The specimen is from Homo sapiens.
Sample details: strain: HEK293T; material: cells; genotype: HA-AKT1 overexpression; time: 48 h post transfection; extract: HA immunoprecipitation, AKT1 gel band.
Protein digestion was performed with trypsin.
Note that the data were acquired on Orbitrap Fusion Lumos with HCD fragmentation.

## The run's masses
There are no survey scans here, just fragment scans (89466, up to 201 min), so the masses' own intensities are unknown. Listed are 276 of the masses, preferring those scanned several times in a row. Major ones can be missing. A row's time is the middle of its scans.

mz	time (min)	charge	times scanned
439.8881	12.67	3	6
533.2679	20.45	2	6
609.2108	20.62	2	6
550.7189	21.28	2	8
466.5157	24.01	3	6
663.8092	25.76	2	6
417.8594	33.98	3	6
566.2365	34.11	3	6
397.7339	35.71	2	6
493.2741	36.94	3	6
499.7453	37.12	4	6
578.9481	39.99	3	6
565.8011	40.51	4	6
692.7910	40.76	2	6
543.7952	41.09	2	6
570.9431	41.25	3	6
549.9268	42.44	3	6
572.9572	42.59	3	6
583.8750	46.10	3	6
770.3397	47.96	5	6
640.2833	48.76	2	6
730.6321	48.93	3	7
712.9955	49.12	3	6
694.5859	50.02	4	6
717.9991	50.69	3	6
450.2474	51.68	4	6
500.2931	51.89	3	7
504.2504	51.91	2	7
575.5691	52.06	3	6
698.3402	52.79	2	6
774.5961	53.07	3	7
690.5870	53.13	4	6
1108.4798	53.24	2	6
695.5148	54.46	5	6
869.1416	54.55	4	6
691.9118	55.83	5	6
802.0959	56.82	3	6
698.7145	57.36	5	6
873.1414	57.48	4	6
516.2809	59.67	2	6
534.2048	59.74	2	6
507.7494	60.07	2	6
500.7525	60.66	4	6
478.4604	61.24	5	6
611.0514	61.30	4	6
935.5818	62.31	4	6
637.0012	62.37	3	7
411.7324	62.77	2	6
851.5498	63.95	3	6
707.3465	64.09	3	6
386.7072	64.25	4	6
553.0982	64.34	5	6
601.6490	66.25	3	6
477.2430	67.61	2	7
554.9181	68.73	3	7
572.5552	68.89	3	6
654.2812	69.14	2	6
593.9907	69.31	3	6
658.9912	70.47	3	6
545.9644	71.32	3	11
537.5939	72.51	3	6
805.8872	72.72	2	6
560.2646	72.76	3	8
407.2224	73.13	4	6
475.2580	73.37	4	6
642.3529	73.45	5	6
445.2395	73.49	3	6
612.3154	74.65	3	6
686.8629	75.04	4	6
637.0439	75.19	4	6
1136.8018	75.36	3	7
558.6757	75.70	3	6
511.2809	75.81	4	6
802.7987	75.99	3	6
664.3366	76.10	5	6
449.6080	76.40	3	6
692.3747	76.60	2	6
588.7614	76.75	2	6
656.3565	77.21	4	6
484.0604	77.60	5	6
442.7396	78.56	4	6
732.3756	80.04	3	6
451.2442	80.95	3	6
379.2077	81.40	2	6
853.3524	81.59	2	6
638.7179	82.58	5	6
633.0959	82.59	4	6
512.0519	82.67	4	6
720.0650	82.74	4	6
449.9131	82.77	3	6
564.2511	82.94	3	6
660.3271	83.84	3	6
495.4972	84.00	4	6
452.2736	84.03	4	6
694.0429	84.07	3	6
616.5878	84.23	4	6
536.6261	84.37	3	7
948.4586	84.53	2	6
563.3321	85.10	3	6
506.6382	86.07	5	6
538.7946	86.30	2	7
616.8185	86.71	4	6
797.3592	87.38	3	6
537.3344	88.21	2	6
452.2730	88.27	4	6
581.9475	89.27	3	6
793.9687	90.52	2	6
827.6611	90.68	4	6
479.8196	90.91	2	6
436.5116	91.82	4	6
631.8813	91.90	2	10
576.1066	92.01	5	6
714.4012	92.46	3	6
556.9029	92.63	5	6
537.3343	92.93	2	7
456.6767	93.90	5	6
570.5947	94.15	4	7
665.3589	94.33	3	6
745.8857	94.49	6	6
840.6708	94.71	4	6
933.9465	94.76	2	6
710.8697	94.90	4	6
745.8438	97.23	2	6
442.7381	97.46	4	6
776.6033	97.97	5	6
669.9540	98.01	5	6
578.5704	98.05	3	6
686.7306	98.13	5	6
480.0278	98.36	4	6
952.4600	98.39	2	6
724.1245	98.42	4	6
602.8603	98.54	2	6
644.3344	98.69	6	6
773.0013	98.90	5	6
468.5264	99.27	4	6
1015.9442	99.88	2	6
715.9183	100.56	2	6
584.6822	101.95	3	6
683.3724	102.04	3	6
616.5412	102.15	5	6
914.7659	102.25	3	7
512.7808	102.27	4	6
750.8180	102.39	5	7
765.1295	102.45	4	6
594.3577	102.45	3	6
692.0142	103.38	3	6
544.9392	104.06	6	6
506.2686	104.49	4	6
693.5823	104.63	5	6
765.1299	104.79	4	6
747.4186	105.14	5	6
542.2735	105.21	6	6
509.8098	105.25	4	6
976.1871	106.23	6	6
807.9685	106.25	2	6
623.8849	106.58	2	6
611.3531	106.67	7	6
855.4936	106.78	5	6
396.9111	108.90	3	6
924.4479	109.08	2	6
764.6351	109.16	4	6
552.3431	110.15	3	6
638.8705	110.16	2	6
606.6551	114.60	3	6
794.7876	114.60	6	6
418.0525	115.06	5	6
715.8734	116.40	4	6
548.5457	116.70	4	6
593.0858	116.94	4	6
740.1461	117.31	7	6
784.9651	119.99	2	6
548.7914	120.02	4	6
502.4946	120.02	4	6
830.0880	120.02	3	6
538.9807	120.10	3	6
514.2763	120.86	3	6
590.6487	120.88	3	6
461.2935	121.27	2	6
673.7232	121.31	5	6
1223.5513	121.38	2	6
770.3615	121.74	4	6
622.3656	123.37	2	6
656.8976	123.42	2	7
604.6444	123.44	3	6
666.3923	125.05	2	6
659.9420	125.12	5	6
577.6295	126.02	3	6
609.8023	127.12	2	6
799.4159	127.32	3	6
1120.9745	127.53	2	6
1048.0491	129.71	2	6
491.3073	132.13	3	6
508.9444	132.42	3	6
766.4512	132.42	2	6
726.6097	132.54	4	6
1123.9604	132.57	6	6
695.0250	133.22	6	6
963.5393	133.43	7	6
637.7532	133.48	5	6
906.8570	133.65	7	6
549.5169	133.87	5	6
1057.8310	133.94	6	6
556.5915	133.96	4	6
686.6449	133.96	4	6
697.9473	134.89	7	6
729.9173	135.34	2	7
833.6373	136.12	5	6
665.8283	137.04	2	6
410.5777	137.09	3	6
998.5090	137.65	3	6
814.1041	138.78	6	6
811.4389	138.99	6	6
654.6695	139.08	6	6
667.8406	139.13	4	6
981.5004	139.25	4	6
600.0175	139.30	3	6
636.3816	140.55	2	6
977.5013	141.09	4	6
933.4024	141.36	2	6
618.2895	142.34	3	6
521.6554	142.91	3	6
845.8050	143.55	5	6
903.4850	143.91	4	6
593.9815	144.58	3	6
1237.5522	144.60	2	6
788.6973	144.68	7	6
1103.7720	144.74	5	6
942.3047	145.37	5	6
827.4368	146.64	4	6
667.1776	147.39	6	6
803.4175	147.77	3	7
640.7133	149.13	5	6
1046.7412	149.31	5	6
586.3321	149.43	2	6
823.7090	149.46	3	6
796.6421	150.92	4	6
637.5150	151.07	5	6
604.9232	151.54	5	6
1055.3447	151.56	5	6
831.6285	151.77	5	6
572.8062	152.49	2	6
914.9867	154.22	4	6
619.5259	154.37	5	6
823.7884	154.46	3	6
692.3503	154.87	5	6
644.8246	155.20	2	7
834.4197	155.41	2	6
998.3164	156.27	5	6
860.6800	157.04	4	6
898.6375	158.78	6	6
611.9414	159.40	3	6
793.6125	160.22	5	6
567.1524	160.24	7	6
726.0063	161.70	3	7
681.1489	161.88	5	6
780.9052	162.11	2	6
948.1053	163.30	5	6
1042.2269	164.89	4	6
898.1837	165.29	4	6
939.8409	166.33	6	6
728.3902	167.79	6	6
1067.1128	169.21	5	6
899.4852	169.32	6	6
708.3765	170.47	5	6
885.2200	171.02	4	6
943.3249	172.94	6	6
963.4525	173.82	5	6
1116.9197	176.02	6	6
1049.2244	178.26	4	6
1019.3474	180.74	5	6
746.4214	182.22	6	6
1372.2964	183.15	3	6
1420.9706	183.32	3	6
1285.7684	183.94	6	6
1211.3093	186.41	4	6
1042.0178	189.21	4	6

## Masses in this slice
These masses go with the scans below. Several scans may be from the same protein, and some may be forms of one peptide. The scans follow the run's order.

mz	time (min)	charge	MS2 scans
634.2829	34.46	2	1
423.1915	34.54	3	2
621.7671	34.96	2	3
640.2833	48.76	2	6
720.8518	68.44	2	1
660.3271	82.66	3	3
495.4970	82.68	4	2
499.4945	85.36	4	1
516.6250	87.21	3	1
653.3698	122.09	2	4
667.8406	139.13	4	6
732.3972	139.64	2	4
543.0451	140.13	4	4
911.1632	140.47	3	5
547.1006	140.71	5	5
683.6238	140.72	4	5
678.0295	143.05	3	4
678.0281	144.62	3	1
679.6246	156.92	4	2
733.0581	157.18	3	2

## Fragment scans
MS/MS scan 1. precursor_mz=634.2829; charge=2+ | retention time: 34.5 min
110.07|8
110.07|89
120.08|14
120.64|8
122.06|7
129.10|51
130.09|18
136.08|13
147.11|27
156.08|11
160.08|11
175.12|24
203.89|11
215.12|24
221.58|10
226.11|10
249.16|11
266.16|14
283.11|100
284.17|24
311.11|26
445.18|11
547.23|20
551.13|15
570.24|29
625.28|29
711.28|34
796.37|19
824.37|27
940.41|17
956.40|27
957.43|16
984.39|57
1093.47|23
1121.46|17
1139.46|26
Potential peptides:
#1 M(+31.99)FEDRLC(+57.02)HK 0.90
From: Glutathione S-transferase class-mu 26 kDa isozyme (P08515, Schistosoma japonicum)
Matched peaks:
  147.11 y1 +K
  284.17 y2 +H
  311.11 b2 +M(+31.99)F
  711.28 b5 +EDR
  824.37 b6 +L
  984.39 b7 +C(+57.02)
  1121.46 b8 +H
  129.10 y1-H2O
  130.09 y1-NH3
  266.16 y2-H2O
  283.11 a2
  796.37 a6
  956.40 a7
  625.28 precursor-H2O++
  110.07 immonium H
  120.08 immonium F

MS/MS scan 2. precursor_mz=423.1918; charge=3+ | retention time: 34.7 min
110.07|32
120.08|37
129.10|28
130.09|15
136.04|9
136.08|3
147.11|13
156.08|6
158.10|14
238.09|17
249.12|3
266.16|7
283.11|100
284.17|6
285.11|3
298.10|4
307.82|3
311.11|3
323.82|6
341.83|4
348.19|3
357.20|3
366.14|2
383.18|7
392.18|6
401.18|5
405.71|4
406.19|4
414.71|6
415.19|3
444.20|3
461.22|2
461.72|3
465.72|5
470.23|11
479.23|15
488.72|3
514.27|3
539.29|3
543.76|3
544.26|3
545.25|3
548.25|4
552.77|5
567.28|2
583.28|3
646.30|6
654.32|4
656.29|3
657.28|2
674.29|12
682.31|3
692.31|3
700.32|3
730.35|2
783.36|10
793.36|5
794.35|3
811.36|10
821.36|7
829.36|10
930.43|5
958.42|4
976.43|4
The same neutral mass as scan 1, in a different charge state and at about the same time. The peaks in common include scan 1's b2, y1 and y2.
Potential peptides:
#1 M(+31.99)FEDRLC(+57.02)HK 0.90
From: Glutathione S-transferase class-mu 26 kDa isozyme (P08515, Schistosoma japonicum)
Matched peaks:
  147.11 y1 +K
  284.17 y2 +H
  444.20 y3 +C(+57.02)
  357.20 y5++ +RL
  414.71 y6++ +D
  479.23 y7++ +E
  552.77 y8++ +F
  311.11 b2 +M(+31.99)F
  129.10 y1-H2O
  130.09 y1-NH3
  266.16 y2-H2O
  405.71 y6-H2O++
  470.23 y7-H2O++
  543.76 y8-H2O++
  136.04 a1
  283.11 a2
  298.10 int(C(+57.02)H)
  401.18 int(EDR)
  514.27 int(EDRL)
  545.25 int(DRLC(+57.02))
  548.25 int(FEDR)
  567.28 int(RLC(+57.02)H)
  110.07 immonium H
  120.08 immonium F
  544.26 y8-H2O++ isotope

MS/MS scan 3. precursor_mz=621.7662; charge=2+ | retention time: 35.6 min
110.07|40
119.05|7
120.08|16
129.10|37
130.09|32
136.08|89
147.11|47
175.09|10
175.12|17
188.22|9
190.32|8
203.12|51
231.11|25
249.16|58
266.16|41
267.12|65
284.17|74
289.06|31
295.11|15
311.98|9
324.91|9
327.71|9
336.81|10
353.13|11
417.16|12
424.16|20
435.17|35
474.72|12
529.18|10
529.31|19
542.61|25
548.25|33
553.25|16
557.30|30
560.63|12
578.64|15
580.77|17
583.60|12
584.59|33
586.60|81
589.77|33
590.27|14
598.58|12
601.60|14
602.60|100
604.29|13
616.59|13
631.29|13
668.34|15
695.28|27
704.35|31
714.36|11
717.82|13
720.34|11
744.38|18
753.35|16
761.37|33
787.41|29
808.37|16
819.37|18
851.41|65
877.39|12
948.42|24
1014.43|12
Potential peptides:
#1 M(+15.99)FEDRLC(+47.98)HK 0.90
From: Glutathione S-transferase class-mu 26 kDa isozyme (P08515, Schistosoma japonicum)
Matched peaks:
  147.11 y1 +K
  284.17 y2 +H
  435.17 y3 +C(+47.98)
  548.25 y4 +L
  704.35 y5 +R
  819.37 y6 +D
  948.42 y7 +E
  295.11 b2 +M(+15.99)F
  424.16 b3 +E
  695.28 b5 +DR
  808.37 b6 +L
  129.10 y1-H2O
  130.09 y1-NH3
  266.16 y2-H2O
  231.11 b2-CH4SO
  631.29 b5-CH4SO
  267.12 a2
  110.07 immonium H
  120.08 immonium F

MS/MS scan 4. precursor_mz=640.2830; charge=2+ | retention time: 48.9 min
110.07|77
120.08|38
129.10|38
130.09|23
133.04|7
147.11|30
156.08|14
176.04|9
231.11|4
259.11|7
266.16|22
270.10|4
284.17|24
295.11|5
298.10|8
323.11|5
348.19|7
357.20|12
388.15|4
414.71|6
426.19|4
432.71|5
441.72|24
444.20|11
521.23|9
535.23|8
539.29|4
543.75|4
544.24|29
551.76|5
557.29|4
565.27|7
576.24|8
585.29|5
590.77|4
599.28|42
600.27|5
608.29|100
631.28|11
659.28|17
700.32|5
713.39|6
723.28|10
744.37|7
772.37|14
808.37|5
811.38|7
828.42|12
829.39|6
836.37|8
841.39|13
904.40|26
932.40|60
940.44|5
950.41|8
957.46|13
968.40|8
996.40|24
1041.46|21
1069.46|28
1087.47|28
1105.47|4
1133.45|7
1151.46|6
Relative to scan 2, the neutral mass is about 12.00 Da heavier. Recurring here: scan 2's y1, y2, y3, y5++ and y6++. Moved by the same mass: scan 2's b2 to 323.11.
Potential peptides:
#1 (+27.99)-M(+15.99)FEDRLC(+57.02)HK 0.90
From: Glutathione S-transferase class-mu 26 kDa isozyme (P08515, Schistosoma japonicum)
Matched peaks:
  147.11 y1 +K
  284.17 y2 +H
  444.20 y3 +C(+57.02)
  557.29 y4 +L
  713.39 y5 +R
  357.20 y5++
  828.42 y6 +D
  414.71 y6++
  957.46 y7 +E
  176.04 b1 +(+27.99)-M(+15.99)
  323.11 b2 +F
  723.28 b5 +EDR
  836.37 b6 +L
  996.40 b7 +C(+57.02)
  1133.45 b8 +H
  129.10 y1-H2O
  130.09 y1-NH3
  266.16 y2-H2O
  426.19 y3-H2O
  811.38 y6-NH3
  940.44 y7-NH3
  259.11 b2-CH4SO
  388.15 b3-CH4SO
  659.28 b5-CH4SO
  772.37 b6-CH4SO
  932.40 b7-CH4SO
  1069.46 b8-CH4SO
  295.11 a2
  808.37 a6
  968.40 a7
  608.29 precursor-CH4SO++
  631.28 precursor-H2O++
  110.07 immonium H
  120.08 immonium F
  133.04 immonium C(cam)

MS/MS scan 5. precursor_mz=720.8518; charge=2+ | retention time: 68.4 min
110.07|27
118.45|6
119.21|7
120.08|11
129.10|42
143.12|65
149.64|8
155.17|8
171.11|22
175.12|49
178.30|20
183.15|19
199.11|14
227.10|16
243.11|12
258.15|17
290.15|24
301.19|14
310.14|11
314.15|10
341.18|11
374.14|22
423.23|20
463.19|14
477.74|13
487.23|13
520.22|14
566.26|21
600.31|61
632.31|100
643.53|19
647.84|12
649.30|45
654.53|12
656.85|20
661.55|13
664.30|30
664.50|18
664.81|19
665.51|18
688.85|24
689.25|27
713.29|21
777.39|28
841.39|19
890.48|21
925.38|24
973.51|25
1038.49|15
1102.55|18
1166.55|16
Potential peptides:
#1 LPEM(+15.99)LKM(+15.99)FEDR 0.75
From: Glutathione S-transferase class-mu 26 kDa isozyme (P08515, Schistosoma japonicum), if the peptide is right
Matched peaks:
  175.12 y1 +R
  290.15 y2 +D
  566.26 y4 +FE
  713.29 y5 +M(+15.99)
  841.39 y6 +K
  477.74 y7++ +L
  664.30 y10++ +PEM(+15.99)
  487.23 b4
  600.31 b5 +L
  649.30 y5-CH4SO
  777.39 y6-CH4SO
  890.48 y7-CH4SO
  1166.55 y9-CH4SO
  632.31 y10-CH4SO++
  423.23 b4-CH4SO
  183.15 a2
  688.85 precursor-CH4SO++
  374.14 int(PEM(+15.99))
  120.08 immonium F

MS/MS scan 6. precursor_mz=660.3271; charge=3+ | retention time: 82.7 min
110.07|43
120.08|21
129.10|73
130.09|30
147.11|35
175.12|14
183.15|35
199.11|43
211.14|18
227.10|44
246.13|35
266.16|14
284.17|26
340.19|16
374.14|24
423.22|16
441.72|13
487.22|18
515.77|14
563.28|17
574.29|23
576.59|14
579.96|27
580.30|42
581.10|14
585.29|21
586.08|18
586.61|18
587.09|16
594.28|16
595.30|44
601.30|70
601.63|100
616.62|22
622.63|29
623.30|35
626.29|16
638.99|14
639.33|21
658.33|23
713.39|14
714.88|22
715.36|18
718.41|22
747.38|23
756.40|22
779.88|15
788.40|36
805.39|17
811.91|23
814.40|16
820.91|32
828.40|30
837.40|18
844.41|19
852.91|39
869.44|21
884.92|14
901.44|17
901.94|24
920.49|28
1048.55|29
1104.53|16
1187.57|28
Relative to scan 4, the neutral mass is about 699.41 Da heavier. Recurring here: scan 4's y1, y2 and y5.
Potential peptides:
#1 LPEM(+15.99)LKM(+15.99)FEDRLC(+57.02)HK 0.99
From: Glutathione S-transferase class-mu 26 kDa isozyme (P08515, Schistosoma japonicum)
Matched peaks:
  147.11 y1 +K
  284.17 y2 +H
  713.39 y5 +RLC(+57.02)
  1104.53 y8 +FED
  626.29 y9++ +M(+15.99)
  884.92 y13++
  622.63 y14+++ +P
  211.14 b2 +LP
  340.19 b3 +E
  487.22 b4 +M(+15.99)
  129.10 y1-H2O
  130.09 y1-NH3
  266.16 y2-H2O
  1187.57 y9-CH4SO
  594.28 y9-CH4SO++
  852.91 y13-CH4SO++
  423.22 b4-CH4SO
  183.15 a2
  638.99 precursor-CH4SO+++
  110.07 immonium H
  120.08 immonium F
  639.33 precursor-CH4SO+++ isotope

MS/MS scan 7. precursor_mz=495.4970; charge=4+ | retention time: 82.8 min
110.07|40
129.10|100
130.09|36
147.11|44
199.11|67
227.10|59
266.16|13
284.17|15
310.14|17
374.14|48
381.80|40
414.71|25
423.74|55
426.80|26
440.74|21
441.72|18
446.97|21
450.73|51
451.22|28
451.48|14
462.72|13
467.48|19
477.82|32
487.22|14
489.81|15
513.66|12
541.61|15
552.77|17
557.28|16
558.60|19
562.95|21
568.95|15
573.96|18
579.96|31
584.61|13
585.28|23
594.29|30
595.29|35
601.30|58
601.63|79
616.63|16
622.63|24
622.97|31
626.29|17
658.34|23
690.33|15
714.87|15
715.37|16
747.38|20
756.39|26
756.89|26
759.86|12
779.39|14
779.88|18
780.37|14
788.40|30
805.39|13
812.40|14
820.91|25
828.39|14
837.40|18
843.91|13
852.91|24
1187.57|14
The same neutral mass as scan 6, at another charge and at about the same time. Recurring here: scan 6's b4, y1, y2, y9++ and y14+++.
Potential peptides:
#1 LPEM(+15.99)LKM(+15.99)FEDRLC(+57.02)HK 0.99
From: Glutathione S-transferase class-mu 26 kDa isozyme (P08515, Schistosoma japonicum)
Matched peaks:
  147.11 y1 +K
  284.17 y2 +H
  414.71 y6++
  552.77 y8++ +FE
  626.29 y9++ +M(+15.99)
  690.33 y10++ +K
  622.63 y14+++
  487.22 b4
  129.10 y1-H2O
  130.09 y1-NH3
  266.16 y2-H2O
  1187.57 y9-CH4SO
  594.29 y9-CH4SO++
  658.34 y10-CH4SO++
  110.07 immonium H
  622.97 y14+++ isotope

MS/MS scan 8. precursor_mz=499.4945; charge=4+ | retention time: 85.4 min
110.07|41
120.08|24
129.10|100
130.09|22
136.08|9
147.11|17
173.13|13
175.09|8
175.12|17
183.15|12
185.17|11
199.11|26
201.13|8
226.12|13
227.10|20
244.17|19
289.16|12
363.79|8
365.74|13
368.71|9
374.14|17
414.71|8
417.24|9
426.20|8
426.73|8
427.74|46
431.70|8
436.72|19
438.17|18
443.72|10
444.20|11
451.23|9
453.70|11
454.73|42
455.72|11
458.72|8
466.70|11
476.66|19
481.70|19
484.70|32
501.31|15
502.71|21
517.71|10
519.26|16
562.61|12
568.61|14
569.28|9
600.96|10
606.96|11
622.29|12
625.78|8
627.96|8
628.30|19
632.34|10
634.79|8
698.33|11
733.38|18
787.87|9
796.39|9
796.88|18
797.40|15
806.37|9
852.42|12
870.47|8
Potential peptides:
#1 LPEM(+15.99)LKM(+31.99)FEDRLC(+57.02)HK 0.35
From: Glutathione S-transferase class-mu 26 kDa isozyme (P08515, Schistosoma japonicum), if the peptide is right
Matched peaks:
  147.11 y1 +K
  444.20 y3 +C(+57.02)H
  414.71 y6++ +DRL
  698.33 y10++
  627.96 y14+++
  129.10 y1-H2O
  130.09 y1-NH3
  426.20 y3-H2O
  183.15 a2
  110.07 immonium H
  120.08 immonium F

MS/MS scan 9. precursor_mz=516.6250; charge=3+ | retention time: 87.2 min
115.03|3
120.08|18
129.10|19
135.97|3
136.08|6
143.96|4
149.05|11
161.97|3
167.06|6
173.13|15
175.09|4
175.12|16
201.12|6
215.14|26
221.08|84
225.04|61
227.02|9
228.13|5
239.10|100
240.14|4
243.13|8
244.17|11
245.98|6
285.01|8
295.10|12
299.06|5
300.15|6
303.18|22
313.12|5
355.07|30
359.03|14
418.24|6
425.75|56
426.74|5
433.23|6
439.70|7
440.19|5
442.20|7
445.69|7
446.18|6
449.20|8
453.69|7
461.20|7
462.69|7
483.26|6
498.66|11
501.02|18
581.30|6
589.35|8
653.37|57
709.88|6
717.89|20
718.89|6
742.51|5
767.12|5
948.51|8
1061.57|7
Potential peptides:
#1 LEGAVLDIRYGVSR 0.99
From: Glutathione S-transferase class-mu 26 kDa isozyme (P08515, Schistosoma japonicum)
Matched peaks:
  175.12 y1 +R
  418.24 y4 +GVS
  581.30 y5 +Y
  425.75 y7++ +IR
  483.26 y8++ +D
  653.37 y12++
  717.89 y13++ +E
  243.13 b2 +LE
  300.15 b3 +G
  1061.57 y9-NH3
  215.14 a2
  228.13 int(GAV)
  136.08 immonium Y

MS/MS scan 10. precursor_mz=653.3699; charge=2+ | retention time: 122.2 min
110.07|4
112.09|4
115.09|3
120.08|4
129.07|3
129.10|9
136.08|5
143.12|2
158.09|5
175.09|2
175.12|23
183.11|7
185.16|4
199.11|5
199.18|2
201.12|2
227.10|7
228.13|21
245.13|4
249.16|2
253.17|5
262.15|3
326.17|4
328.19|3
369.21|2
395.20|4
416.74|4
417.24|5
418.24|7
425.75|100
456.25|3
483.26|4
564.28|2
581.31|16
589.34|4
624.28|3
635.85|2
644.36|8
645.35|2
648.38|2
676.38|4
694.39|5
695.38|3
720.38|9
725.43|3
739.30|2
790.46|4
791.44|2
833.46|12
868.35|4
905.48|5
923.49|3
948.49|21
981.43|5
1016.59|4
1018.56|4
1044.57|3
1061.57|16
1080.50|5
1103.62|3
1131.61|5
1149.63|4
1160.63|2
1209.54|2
Against scan 9, the neutral mass is about 242.13 Da lighter. Shared peaks include scan 9's y1, y4, y5, y7++ and y8++.
Potential peptides:
#1 GAVLDIRYGVSR 0.99
From: Glutathione S-transferase class-mu 26 kDa isozyme (P08515, Schistosoma japonicum)
Matched peaks:
  175.12 y1 +R
  262.15 y2 +S
  418.24 y4 +GV
  581.31 y5 +Y
  369.21 y6++ +R
  425.75 y7++ +I
  483.26 y8++ +D
  589.34 y10++ +VL
  129.07 b2 +GA
  228.13 b3 +V
  456.25 b5 +LD
  725.43 b7 +IR
  1131.61 b11
  158.09 y1-NH3
  245.13 y2-NH3
  564.28 y5-NH3
  720.38 y6-NH3
  833.46 y7-NH3
  416.74 y7-H2O++
  417.24 y7-NH3++
  948.49 y8-NH3
  1061.57 y9-NH3
  1103.62 a11
  644.36 precursor-H2O++
  328.19 int(VLD)
  112.09 immonium R-NH3
  136.08 immonium Y

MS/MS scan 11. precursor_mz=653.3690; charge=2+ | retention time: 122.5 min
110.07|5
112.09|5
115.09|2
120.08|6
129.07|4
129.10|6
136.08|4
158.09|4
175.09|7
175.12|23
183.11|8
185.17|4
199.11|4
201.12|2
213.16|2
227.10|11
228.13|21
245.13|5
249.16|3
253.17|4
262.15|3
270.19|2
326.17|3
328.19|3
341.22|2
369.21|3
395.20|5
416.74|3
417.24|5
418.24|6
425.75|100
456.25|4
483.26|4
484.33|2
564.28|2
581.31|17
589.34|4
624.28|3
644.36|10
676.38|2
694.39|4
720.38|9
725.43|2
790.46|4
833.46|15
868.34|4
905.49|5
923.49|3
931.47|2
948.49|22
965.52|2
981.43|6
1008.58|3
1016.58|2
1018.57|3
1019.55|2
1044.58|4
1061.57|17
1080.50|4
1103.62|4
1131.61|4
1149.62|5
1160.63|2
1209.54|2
Same precursor as scan 10 and at about the same time. Shared peaks include that scan's y1, y2, y4, y5, y6++, y7++, y8++ and y10++.
Potential peptides:
#1 GAVLDIRYGVSR 0.99
From: Glutathione S-transferase class-mu 26 kDa isozyme (P08515, Schistosoma japonicum)
Matched peaks:
  175.12 y1 +R
  262.15 y2 +S
  418.24 y4 +GV
  581.31 y5 +Y
  369.21 y6++ +R
  425.75 y7++ +I
  965.52 y8 +D
  483.26 y8++
  589.34 y10++ +VL
  129.07 b2 +GA
  228.13 b3 +V
  341.22 b4 +L
  456.25 b5 +D
  725.43 b7 +IR
  1131.61 b11
  158.09 y1-NH3
  245.13 y2-NH3
  564.28 y5-NH3
  720.38 y6-NH3
  833.46 y7-NH3
  416.74 y7-H2O++
  417.24 y7-NH3++
  948.49 y8-NH3
  1061.57 y9-NH3
  1160.63 y10-NH3
  1103.62 a11
  644.36 precursor-H2O++
  185.17 int(VL-CO)
  213.16 int(VL)
  270.19 int(IR)
  328.19 int(VLD)
  112.09 immonium R-NH3
  136.08 immonium Y

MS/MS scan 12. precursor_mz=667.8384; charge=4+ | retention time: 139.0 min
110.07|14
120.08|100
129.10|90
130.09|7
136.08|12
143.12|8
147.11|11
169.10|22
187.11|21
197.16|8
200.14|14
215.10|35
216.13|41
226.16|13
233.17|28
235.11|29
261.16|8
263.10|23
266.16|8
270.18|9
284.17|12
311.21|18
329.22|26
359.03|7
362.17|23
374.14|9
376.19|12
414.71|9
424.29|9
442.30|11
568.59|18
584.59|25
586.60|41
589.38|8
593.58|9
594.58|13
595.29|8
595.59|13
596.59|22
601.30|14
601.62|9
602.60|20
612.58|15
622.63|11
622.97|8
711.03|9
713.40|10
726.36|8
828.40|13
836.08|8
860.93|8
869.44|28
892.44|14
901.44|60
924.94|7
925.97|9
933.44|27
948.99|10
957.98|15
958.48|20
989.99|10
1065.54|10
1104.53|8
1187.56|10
Relative to scan 6, this peptide measures about 689.37 Da heavier. The peaks in common include that scan's y1, y2, y5, y8 and y14+++.
Potential peptides:
#1 VDFLSKLPEM(+15.99)LKM(+15.99)FEDRLC(+57.02)HK 0.90
From: Glutathione S-transferase class-mu 26 kDa isozyme (P08515, Schistosoma japonicum)
Matched peaks:
  147.11 y1 +K
  284.17 y2 +H
  713.40 y5 +RLC(+57.02)
  414.71 y6++ +D
  1104.53 y8 +FE
  933.44 y14++
  622.63 y14+++
  989.99 y15++ +L
  215.10 b2 +VD
  362.17 b3 +F
  129.10 y1-H2O
  130.09 y1-NH3
  266.16 y2-H2O
  1187.56 y9-CH4SO
  901.44 y14-CH4SO++
  957.98 y15-CH4SO++
  187.11 a2
  311.21 int(LSK-H2O)
  329.22 int(LSK)
  374.14 int(PEM(+15.99))
  376.19 int(DFL)
  442.30 int(LSKL)
  110.07 immonium H
  120.08 immonium F
  958.48 y15-CH4SO++ isotope

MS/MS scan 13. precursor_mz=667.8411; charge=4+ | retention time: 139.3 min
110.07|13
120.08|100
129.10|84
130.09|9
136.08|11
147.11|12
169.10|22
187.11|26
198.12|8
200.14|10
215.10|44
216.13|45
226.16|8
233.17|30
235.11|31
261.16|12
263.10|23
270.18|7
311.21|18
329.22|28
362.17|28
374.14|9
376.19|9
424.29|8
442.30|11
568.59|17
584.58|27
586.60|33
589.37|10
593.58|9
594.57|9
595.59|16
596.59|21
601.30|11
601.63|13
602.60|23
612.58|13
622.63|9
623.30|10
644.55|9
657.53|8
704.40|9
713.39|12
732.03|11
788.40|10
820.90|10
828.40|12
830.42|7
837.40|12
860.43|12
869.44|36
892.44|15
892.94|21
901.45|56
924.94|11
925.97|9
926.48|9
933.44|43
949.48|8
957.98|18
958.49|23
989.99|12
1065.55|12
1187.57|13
The same precursor as scan 12 and at about the same time. The peaks in common include that scan's b2, b3, y1, y5, y14++, y14+++ and y15++.
Potential peptides:
#1 VDFLSKLPEM(+15.99)LKM(+15.99)FEDRLC(+57.02)HK 0.90
From: Glutathione S-transferase class-mu 26 kDa isozyme (P08515, Schistosoma japonicum)
Matched peaks:
  147.11 y1 +K
  713.39 y5
  933.44 y14++
  622.63 y14+++
  989.99 y15++ +L
  732.03 y17+++ +SK
  215.10 b2 +VD
  362.17 b3 +F
  129.10 y1-H2O
  130.09 y1-NH3
  1187.57 y9-CH4SO
  901.45 y14-CH4SO++
  957.98 y15-CH4SO++
  187.11 a2
  311.21 int(LSK-H2O)
  329.22 int(LSK)
  374.14 int(PEM(+15.99))
  376.19 int(DFL)
  442.30 int(LSKL)
  110.07 immonium H
  120.08 immonium F
  958.49 y15-CH4SO++ isotope

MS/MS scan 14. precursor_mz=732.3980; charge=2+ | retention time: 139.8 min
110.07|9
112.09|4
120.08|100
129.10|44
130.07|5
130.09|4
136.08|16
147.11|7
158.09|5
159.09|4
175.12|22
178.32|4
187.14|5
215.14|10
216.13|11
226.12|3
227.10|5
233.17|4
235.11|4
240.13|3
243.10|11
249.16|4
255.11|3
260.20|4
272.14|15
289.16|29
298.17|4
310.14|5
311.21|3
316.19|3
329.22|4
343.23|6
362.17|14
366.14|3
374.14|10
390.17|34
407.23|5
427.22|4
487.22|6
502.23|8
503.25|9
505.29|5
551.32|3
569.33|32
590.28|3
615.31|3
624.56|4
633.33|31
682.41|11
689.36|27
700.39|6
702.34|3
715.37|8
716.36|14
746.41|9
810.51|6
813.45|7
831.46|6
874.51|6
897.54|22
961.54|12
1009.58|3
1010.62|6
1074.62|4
Potential peptides:
#1 (+27.99)-VDFLSKLPEM(+15.99)LK 0.85
From: Glutathione S-transferase class-mu 26 kDa isozyme (P08515, Schistosoma japonicum)
Matched peaks:
  147.11 y1 +K
  260.20 y2 +L
  407.23 y3 +M(+15.99)
  633.33 y5 +PE
  746.41 y6 +L
  874.51 y7 +K
  961.54 y8 +S
  1074.62 y9 +L
  243.10 b2 +(+27.99)-VD
  390.17 b3 +F
  503.25 b4 +L
  590.28 b5 +S
  831.46 b7 +KL
  129.10 y1-H2O
  130.09 y1-NH3
  343.23 y3-CH4SO
  569.33 y5-CH4SO
  615.31 y5-H2O
  682.41 y6-CH4SO
  810.51 y7-CH4SO
  897.54 y8-CH4SO
  1010.62 y9-CH4SO
  813.45 b7-H2O
  362.17 a3
  700.39 precursor-CH4SO++
  311.21 int(LSK-H2O)
  329.22 int(LSK)
  374.14 int(PEM(+15.99))
  487.22 int(LPEM(+15.99))
  120.08 immonium F

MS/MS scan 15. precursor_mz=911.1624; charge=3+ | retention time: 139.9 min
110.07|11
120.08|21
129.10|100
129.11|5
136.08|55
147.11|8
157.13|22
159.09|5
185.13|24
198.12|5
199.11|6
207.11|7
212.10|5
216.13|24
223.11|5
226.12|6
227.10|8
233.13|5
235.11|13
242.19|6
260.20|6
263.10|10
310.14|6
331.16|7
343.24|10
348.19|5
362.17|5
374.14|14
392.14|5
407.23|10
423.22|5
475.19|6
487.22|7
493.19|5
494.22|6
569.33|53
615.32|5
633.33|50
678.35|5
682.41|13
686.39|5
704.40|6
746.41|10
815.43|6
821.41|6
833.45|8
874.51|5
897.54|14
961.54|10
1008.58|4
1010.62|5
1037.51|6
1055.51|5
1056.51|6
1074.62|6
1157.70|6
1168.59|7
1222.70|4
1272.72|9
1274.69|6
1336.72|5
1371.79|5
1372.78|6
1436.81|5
Compared with scan 14, the neutral mass is about 1267.68 Da heavier. Shared peaks include scan 14's y1, y2, y3, y5, y6, y7, y8 and y9.
Potential peptides:
#1 IAYSKDFETLKVDFLSKLPEM(+15.99)LK 0.99
From: Glutathione S-transferase class-mu 26 kDa isozyme (P08515, Schistosoma japonicum)
Matched peaks:
  147.11 y1 +K
  260.20 y2 +L
  407.23 y3 +M(+15.99)
  633.33 y5 +PE
  746.41 y6 +L
  874.51 y7 +K
  961.54 y8 +S
  1074.62 y9 +L
  1336.72 y11 +DF
  185.13 b2 +IA
  348.19 b3 +Y
  678.35 b6 +SKD
  1055.51 b9 +FET
  1168.59 b10 +L
  129.10 y1-H2O
  242.19 y2-H2O
  343.24 y3-CH4SO
  569.33 y5-CH4SO
  615.32 y5-H2O
  682.41 y6-CH4SO
  897.54 y8-CH4SO
  1010.62 y9-CH4SO
  1157.70 y10-CH4SO
  1272.72 y11-CH4SO
  1371.79 y12-CH4SO
  331.16 b6-NH3++
  157.13 a2
  362.17 int(VDF)
  374.14 int(PEM(+15.99))
  392.14 int(DFE)
  487.22 int(LPEM(+15.99))
  493.19 int(DFET)
  494.22 int(YSKD)
  120.08 immonium F
  136.08 immonium Y
  1056.51 b9 isotope
  1372.78 y12-CH4SO isotope

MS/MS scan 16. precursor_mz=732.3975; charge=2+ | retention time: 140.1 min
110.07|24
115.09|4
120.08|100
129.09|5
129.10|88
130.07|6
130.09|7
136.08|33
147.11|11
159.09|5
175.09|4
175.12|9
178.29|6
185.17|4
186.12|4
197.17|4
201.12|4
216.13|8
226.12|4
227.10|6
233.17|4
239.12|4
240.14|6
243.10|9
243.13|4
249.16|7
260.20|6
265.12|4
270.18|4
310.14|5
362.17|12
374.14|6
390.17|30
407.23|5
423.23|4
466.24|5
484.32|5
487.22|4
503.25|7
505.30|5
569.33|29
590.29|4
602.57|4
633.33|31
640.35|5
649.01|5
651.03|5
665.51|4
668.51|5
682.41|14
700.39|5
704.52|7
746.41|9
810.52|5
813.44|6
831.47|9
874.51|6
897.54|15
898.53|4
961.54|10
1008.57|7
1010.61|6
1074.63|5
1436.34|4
Same precursor as scan 14 and at about the same time. Recurring here: that scan's y1, y2, y3, y5, y6, y7, y8 and y9.
Potential peptides:
#1 (+27.99)-VDFLSKLPEM(+15.99)LK 0.85
From: Glutathione S-transferase class-mu 26 kDa isozyme (P08515, Schistosoma japonicum)
Matched peaks:
  147.11 y1 +K
  260.20 y2 +L
  407.23 y3 +M(+15.99)
  633.33 y5 +PE
  746.41 y6 +L
  874.51 y7 +K
  961.54 y8 +S
  1074.63 y9 +L
  243.10 b2 +(+27.99)-VD
  390.17 b3 +F
  503.25 b4 +L
  590.29 b5 +S
  831.47 b7 +KL
  129.10 y1-H2O
  130.09 y1-NH3
  569.33 y5-CH4SO
  682.41 y6-CH4SO
  897.54 y8-CH4SO
  813.44 b7-H2O
  362.17 a3
  700.39 precursor-CH4SO++
  374.14 int(PEM(+15.99))
  487.22 int(LPEM(+15.99))
  120.08 immonium F

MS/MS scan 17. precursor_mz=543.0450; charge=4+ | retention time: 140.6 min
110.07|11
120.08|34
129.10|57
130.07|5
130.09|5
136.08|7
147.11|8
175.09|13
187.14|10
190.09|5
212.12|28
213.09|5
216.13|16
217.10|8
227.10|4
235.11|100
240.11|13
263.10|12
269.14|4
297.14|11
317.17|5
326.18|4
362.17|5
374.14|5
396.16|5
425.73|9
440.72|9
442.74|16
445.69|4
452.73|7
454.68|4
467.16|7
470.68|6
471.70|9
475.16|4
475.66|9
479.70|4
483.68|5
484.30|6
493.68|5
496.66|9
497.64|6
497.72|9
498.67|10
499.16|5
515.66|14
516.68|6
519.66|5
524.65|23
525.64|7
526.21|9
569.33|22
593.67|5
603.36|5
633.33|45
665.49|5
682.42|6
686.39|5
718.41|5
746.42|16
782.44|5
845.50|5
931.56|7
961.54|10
Potential peptides:
#1 DFETLKVDFLSKLPEM(+15.99)LK 0.40
From: Glutathione S-transferase class-mu 26 kDa isozyme (P08515, Schistosoma japonicum), if the peptide is right
Matched peaks:
  147.11 y1 +K
  633.33 y5
  317.17 y5++
  746.42 y6 +L
  961.54 y8 +SK
  718.41 y12++
  782.44 y13++ +K
  263.10 b2 +DF
  129.10 y1-H2O
  130.09 y1-NH3
  569.33 y5-CH4SO
  682.42 y6-CH4SO
  374.14 b3-H2O
  235.11 a2
  362.17 int(VDF)
  120.08 immonium F

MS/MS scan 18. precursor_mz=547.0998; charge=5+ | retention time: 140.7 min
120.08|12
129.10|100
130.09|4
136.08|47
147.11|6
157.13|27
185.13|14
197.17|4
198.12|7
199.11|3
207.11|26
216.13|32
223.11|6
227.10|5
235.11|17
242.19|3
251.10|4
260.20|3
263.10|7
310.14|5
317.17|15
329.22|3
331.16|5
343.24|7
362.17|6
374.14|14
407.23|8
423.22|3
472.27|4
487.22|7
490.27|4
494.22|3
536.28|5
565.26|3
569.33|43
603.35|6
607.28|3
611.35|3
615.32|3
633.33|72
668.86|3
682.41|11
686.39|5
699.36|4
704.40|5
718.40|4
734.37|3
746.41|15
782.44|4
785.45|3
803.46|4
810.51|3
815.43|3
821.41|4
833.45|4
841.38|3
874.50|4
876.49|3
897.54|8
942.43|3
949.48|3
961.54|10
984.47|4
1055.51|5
Same neutral mass as scan 15, in a different charge state. Shared peaks include scan 15's b9, y1, y2, y3, y5, y6, y7 and y8.
Potential peptides:
#1 IAYSKDFETLKVDFLSKLPEM(+15.99)LK 0.99
From: Glutathione S-transferase class-mu 26 kDa isozyme (P08515, Schistosoma japonicum)
Matched peaks:
  147.11 y1 +K
  260.20 y2 +L
  407.23 y3 +M(+15.99)
  536.28 y4 +E
  633.33 y5 +P
  317.17 y5++
  746.41 y6 +L
  874.50 y7 +K
  961.54 y8 +S
  611.35 y10++ +FL
  668.86 y11++ +D
  718.40 y12++ +V
  782.44 y13++ +K
  185.13 b2 +IA
  1055.51 b9
  129.10 y1-H2O
  130.09 y1-NH3
  242.19 y2-H2O
  343.24 y3-CH4SO
  569.33 y5-CH4SO
  615.32 y5-H2O
  682.41 y6-CH4SO
  810.51 y7-CH4SO
  897.54 y8-CH4SO
  472.27 y8-H2O++
  331.16 b6-NH3++
  157.13 a2
  198.12 int(SK-H2O)
  199.11 int(PE-CO)
  207.11 int(AY-CO)
  216.13 int(SK)
  223.11 int(YS-CO)
  227.10 int(PE)
  235.11 int(AY)
  251.10 int(YS)
  263.10 int(DF)
  329.22 int(LSK)
  362.17 int(VDF)
  374.14 int(PEM(+15.99))
  487.22 int(LPEM(+15.99))
  490.27 int(KVDF)
  494.22 int(YSKD)
  120.08 immonium F
  136.08 immonium Y

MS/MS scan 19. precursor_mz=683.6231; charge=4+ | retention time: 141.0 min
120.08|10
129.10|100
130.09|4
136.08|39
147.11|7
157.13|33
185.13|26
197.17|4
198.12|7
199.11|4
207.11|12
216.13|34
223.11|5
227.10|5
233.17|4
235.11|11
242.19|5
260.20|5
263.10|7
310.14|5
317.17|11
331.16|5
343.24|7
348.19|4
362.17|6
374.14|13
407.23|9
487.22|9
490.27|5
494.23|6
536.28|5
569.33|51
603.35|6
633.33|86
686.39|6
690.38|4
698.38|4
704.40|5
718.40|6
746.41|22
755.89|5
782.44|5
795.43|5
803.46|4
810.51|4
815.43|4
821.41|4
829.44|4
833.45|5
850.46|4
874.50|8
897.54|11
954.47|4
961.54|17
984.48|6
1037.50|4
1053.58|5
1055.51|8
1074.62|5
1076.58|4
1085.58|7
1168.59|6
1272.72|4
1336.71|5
Same neutral mass as scan 18, at another charge and at about the same time. Recurring here: that scan's y4, y5, y5++, y6, y7, y8, y12++ and y13++.
Potential peptides:
#1 IAYSKDFETLKVDFLSKLPEM(+15.99)LK 0.99
From: Glutathione S-transferase class-mu 26 kDa isozyme (P08515, Schistosoma japonicum)
Matched peaks:
  147.11 y1 +K
  260.20 y2 +L
  407.23 y3 +M(+15.99)
  536.28 y4 +E
  633.33 y5 +P
  317.17 y5++
  746.41 y6 +L
  874.50 y7 +K
  961.54 y8 +S
  1074.62 y9 +L
  1336.71 y11 +DF
  718.40 y12++ +V
  782.44 y13++ +K
  795.43 y20+++
  185.13 b2 +IA
  348.19 b3 +Y
  1055.51 b9
  1168.59 b10 +L
  698.38 b12++ +KV
  755.89 b13++ +D
  829.44 b14++ +F
  129.10 y1-H2O
  130.09 y1-NH3
  242.19 y2-H2O
  343.24 y3-CH4SO
  569.33 y5-CH4SO
  810.51 y7-CH4SO
  897.54 y8-CH4SO
  1272.72 y11-CH4SO
  331.16 b6-NH3++
  1037.50 b9-H2O
  157.13 a2
  198.12 int(SK-H2O)
  199.11 int(PE-CO)
  207.11 int(AY-CO)
  216.13 int(SK)
  227.10 int(PE)
  235.11 int(AY)
  263.10 int(DF)
  362.17 int(VDF)
  374.14 int(PEM(+15.99))
  487.22 int(LPEM(+15.99))
  490.27 int(KVDF)
  494.23 int(YSKD)
  120.08 immonium F
  136.08 immonium Y

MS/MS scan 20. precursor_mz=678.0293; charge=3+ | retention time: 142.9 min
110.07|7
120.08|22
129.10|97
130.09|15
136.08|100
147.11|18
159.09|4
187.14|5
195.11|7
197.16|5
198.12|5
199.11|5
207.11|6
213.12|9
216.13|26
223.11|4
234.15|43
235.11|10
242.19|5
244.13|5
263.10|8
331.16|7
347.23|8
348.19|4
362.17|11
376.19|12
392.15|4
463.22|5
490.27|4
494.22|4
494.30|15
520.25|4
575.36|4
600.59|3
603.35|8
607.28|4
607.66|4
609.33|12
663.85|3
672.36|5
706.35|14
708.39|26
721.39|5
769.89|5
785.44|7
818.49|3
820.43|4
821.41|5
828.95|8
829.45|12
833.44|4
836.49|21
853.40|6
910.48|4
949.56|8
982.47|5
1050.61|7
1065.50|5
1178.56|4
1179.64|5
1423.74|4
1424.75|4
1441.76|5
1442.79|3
Potential peptides:
#1 (+27.99)-IAYSKDFETLKVDFLSK 0.85
From: Glutathione S-transferase class-mu 26 kDa isozyme (P08515, Schistosoma japonicum)
Matched peaks:
  147.11 y1 +K
  234.15 y2 +S
  347.23 y3 +L
  494.30 y4 +F
  609.33 y5 +D
  708.39 y6 +V
  836.49 y7 +K
  1050.61 y9 +TL
  1441.76 y12 +DFE
  721.39 y12++
  785.44 y13++ +K
  828.95 y14++ +S
  910.48 y15++ +Y
  213.12 b2 +(+27.99)-IA
  376.19 b3 +Y
  463.22 b4 +S
  706.35 b6 +KD
  853.40 b7 +F
  982.47 b8 +E
  1423.74 b12
  769.89 b13++ +D
  129.10 y1-H2O
  130.09 y1-NH3
  216.13 y2-H2O
  818.49 y7-H2O
  1424.75 y12-NH3
  820.43 y14-NH3++
  195.11 b2-H2O
  1065.50 b9-H2O
  1178.56 b10-H2O
  348.19 a3
  672.36 precursor-NH3+++
  207.11 int(AY-CO)
  235.11 int(AY)
  242.19 int(LK)
  244.13 int(KD)
  263.10 int(DF)
  331.16 int(SKD)
  362.17 int(VDF)
  392.15 int(DFE)
  490.27 int(KVDF)
  120.08 immonium F
  136.08 immonium Y

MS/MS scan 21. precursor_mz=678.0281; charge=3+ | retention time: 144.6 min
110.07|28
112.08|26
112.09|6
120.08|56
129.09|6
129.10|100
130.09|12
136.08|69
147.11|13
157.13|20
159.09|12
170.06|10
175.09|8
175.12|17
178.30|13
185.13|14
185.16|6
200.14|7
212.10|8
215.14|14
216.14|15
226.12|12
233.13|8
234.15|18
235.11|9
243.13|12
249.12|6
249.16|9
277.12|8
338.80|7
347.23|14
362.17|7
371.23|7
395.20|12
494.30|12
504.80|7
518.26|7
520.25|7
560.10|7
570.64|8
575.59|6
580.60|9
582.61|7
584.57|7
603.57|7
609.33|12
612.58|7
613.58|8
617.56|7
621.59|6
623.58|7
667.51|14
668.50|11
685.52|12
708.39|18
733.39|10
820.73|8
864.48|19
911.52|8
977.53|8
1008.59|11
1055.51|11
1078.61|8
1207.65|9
Same precursor as scan 20, but 2 min later. A modification may sit on another residue here, which would move the fragments between the two sites. Shared peaks include that scan's y1, y2, y3, y4, y5 and y6.
Potential peptides:
#1 IAYSKDFETLK(+27.99)VDFLSK 0.90
From: Glutathione S-transferase class-mu 26 kDa isozyme (P08515, Schistosoma japonicum)
Matched peaks:
  147.11 y1 +K
  234.15 y2 +S
  347.23 y3 +L
  494.30 y4 +F
  609.33 y5 +D
  708.39 y6 +V
  864.48 y7 +K(+27.99)
  1078.61 y9 +TL
  1207.65 y10 +E
  185.13 b2 +IA
  1055.51 b9
  129.10 y1-H2O
  130.09 y1-NH3
  216.14 y2-H2O
  157.13 a2
  362.17 int(VDF)
  518.26 int(K(+27.99)VDF)
  120.08 immonium F
  136.08 immonium Y

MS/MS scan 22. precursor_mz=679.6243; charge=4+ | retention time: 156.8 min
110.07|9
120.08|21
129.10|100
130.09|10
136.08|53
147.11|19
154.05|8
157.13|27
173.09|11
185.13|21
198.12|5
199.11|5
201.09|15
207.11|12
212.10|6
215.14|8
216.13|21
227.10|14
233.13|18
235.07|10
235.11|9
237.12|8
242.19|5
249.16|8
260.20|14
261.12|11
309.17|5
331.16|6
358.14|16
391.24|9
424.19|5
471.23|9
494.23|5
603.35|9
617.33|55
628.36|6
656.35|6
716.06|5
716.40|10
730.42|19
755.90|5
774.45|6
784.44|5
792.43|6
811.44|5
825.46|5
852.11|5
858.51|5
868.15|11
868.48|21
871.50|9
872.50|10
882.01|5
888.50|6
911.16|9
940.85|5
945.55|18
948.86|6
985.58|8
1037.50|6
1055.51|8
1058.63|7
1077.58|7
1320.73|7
Against scan 18, this peptide measures about 15.99 Da lighter. The peaks in common include scan 18's b2, b9, y1 and y2. Moved by the same mass, divided by the ion's charge: scan 18's y3 to 391.24, y5 to 617.33, y5++ to 309.17, y6 to 730.42, y7 to 858.51.
Potential peptides:
#1 IAYSKDFETLKVDFLSKLPEMLK 0.99
From: Glutathione S-transferase class-mu 26 kDa isozyme (P08515, Schistosoma japonicum)
Matched peaks:
  147.11 y1 +K
  260.20 y2 +L
  391.24 y3 +M
  617.33 y5 +PE
  309.17 y5++
  730.42 y6 +L
  858.51 y7 +K
  945.55 y8 +S
  1058.63 y9 +L
  603.35 y10++ +F
  1320.73 y11 +D
  774.45 y13++ +KV
  185.13 b2 +IA
  1055.51 b9
  755.90 b13++
  129.10 y1-H2O
  130.09 y1-NH3
  242.19 y2-H2O
  872.50 y15-H2O++
  331.16 b6-NH3++
  1037.50 b9-H2O
  157.13 a2
  198.12 int(SK-H2O)
  199.11 int(PE-CO)
  207.11 int(AY-CO)
  215.14 int(TL)
  216.13 int(SK)
  227.10 int(PE)
  235.11 int(AY)
  358.14 int(PEM)
  471.23 int(LPEM)
  494.23 int(YSKD)
  120.08 immonium F
  136.08 immonium Y

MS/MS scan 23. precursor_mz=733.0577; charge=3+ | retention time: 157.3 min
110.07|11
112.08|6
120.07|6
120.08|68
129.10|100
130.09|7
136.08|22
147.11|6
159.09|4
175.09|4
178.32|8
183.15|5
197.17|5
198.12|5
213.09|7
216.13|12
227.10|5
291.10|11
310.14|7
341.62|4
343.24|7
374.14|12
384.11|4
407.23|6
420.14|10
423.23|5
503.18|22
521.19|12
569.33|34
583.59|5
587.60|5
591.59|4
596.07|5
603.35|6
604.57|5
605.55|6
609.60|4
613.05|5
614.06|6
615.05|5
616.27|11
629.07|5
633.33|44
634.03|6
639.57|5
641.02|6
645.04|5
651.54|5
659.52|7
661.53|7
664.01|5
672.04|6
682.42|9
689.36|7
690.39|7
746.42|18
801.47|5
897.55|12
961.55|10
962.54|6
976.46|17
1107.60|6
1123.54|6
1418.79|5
Against scan 14, this peptide measures about 733.37 Da heavier. Shared peaks include that scan's y1, y3, y5, y6 and y8. Shifted by that mass: scan 14's b2 to 976.46 (b8 here), b3 to 1123.54 (b9 here).
Potential peptides:
#1 (+27.99)-DFETLKVDFLSKLPEM(+15.99)LK 0.80
From: Glutathione S-transferase class-mu 26 kDa isozyme (P08515, Schistosoma japonicum), if the peptide is right
Matched peaks:
  147.11 y1 +K
  407.23 y3 +M(+15.99)L
  633.33 y5 +PE
  746.42 y6 +L
  961.55 y8 +SK
  291.10 b2 +(+27.99)-DF
  420.14 b3 +E
  521.19 b4 +T
  976.46 b8
  1123.54 b9 +F
  129.10 y1-H2O
  130.09 y1-NH3
  343.24 y3-CH4SO
  569.33 y5-CH4SO
  682.42 y6-CH4SO
  897.55 y8-CH4SO
  503.18 b4-H2O
  616.27 b5-H2O
  374.14 int(PEM(+15.99))
  120.08 immonium F

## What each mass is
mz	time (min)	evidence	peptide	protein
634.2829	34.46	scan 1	M(+31.99)FEDRLC(+57.02)HK	Glutathione S-transferase class-mu 26 kDa isozyme (P08515)
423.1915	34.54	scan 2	M(+31.99)FEDRLC(+57.02)HK	Glutathione S-transferase class-mu 26 kDa isozyme (P08515)
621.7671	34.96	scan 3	M(+15.99)FEDRLC(+47.98)HK	Glutathione S-transferase class-mu 26 kDa isozyme (P08515)
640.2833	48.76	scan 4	(+27.99)-M(+15.99)FEDRLC(+57.02)HK	Glutathione S-transferase class-mu 26 kDa isozyme (P08515)
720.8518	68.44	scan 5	LPEM(+15.99)LKM(+15.99)FEDR (uncertain)	Glutathione S-transferase class-mu 26 kDa isozyme (P08515), if the peptide is right
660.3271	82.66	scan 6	LPEM(+15.99)LKM(+15.99)FEDRLC(+57.02)HK	Glutathione S-transferase class-mu 26 kDa isozyme (P08515)
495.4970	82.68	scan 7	LPEM(+15.99)LKM(+15.99)FEDRLC(+57.02)HK	Glutathione S-transferase class-mu 26 kDa isozyme (P08515)
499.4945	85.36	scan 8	LPEM(+15.99)LKM(+31.99)FEDRLC(+57.02)HK (only a guess)	Glutathione S-transferase class-mu 26 kDa isozyme (P08515), if the peptide is right
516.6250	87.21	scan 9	LEGAVLDIRYGVSR	Glutathione S-transferase class-mu 26 kDa isozyme (P08515)
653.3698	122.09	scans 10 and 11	GAVLDIRYGVSR	Glutathione S-transferase class-mu 26 kDa isozyme (P08515)
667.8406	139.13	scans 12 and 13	VDFLSKLPEM(+15.99)LKM(+15.99)FEDRLC(+57.02)HK	Glutathione S-transferase class-mu 26 kDa isozyme (P08515)
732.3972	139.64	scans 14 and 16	(+27.99)-VDFLSKLPEM(+15.99)LK	Glutathione S-transferase class-mu 26 kDa isozyme (P08515)
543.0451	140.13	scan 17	DFETLKVDFLSKLPEM(+15.99)LK (only a guess)	Glutathione S-transferase class-mu 26 kDa isozyme (P08515), if the peptide is right
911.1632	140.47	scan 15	IAYSKDFETLKVDFLSKLPEM(+15.99)LK	Glutathione S-transferase class-mu 26 kDa isozyme (P08515)
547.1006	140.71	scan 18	IAYSKDFETLKVDFLSKLPEM(+15.99)LK	Glutathione S-transferase class-mu 26 kDa isozyme (P08515)
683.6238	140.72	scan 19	IAYSKDFETLKVDFLSKLPEM(+15.99)LK	Glutathione S-transferase class-mu 26 kDa isozyme (P08515)
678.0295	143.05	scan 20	(+27.99)-IAYSKDFETLKVDFLSK	Glutathione S-transferase class-mu 26 kDa isozyme (P08515)
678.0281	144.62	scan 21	IAYSKDFETLK(+27.99)VDFLSK	Glutathione S-transferase class-mu 26 kDa isozyme (P08515)
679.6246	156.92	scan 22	IAYSKDFETLKVDFLSKLPEMLK	Glutathione S-transferase class-mu 26 kDa isozyme (P08515)
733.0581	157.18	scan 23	(+27.99)-DFETLKVDFLSKLPEM(+15.99)LK (uncertain)	Glutathione S-transferase class-mu 26 kDa isozyme (P08515), if the peptide is right

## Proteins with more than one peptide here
- Scans 1, 2, 3, 4, 6, 7, 9, 10, 11, 12, 13, 14, 15, 16, 18, 19, 20, 21 and 22: 8 peptides of Glutathione S-transferase class-mu 26 kDa isozyme (P08515, Schistosoma japonicum). These scans cover residues 95-140 of its 218 residues. Scans 5, 8, 17 and 23 may belong here too.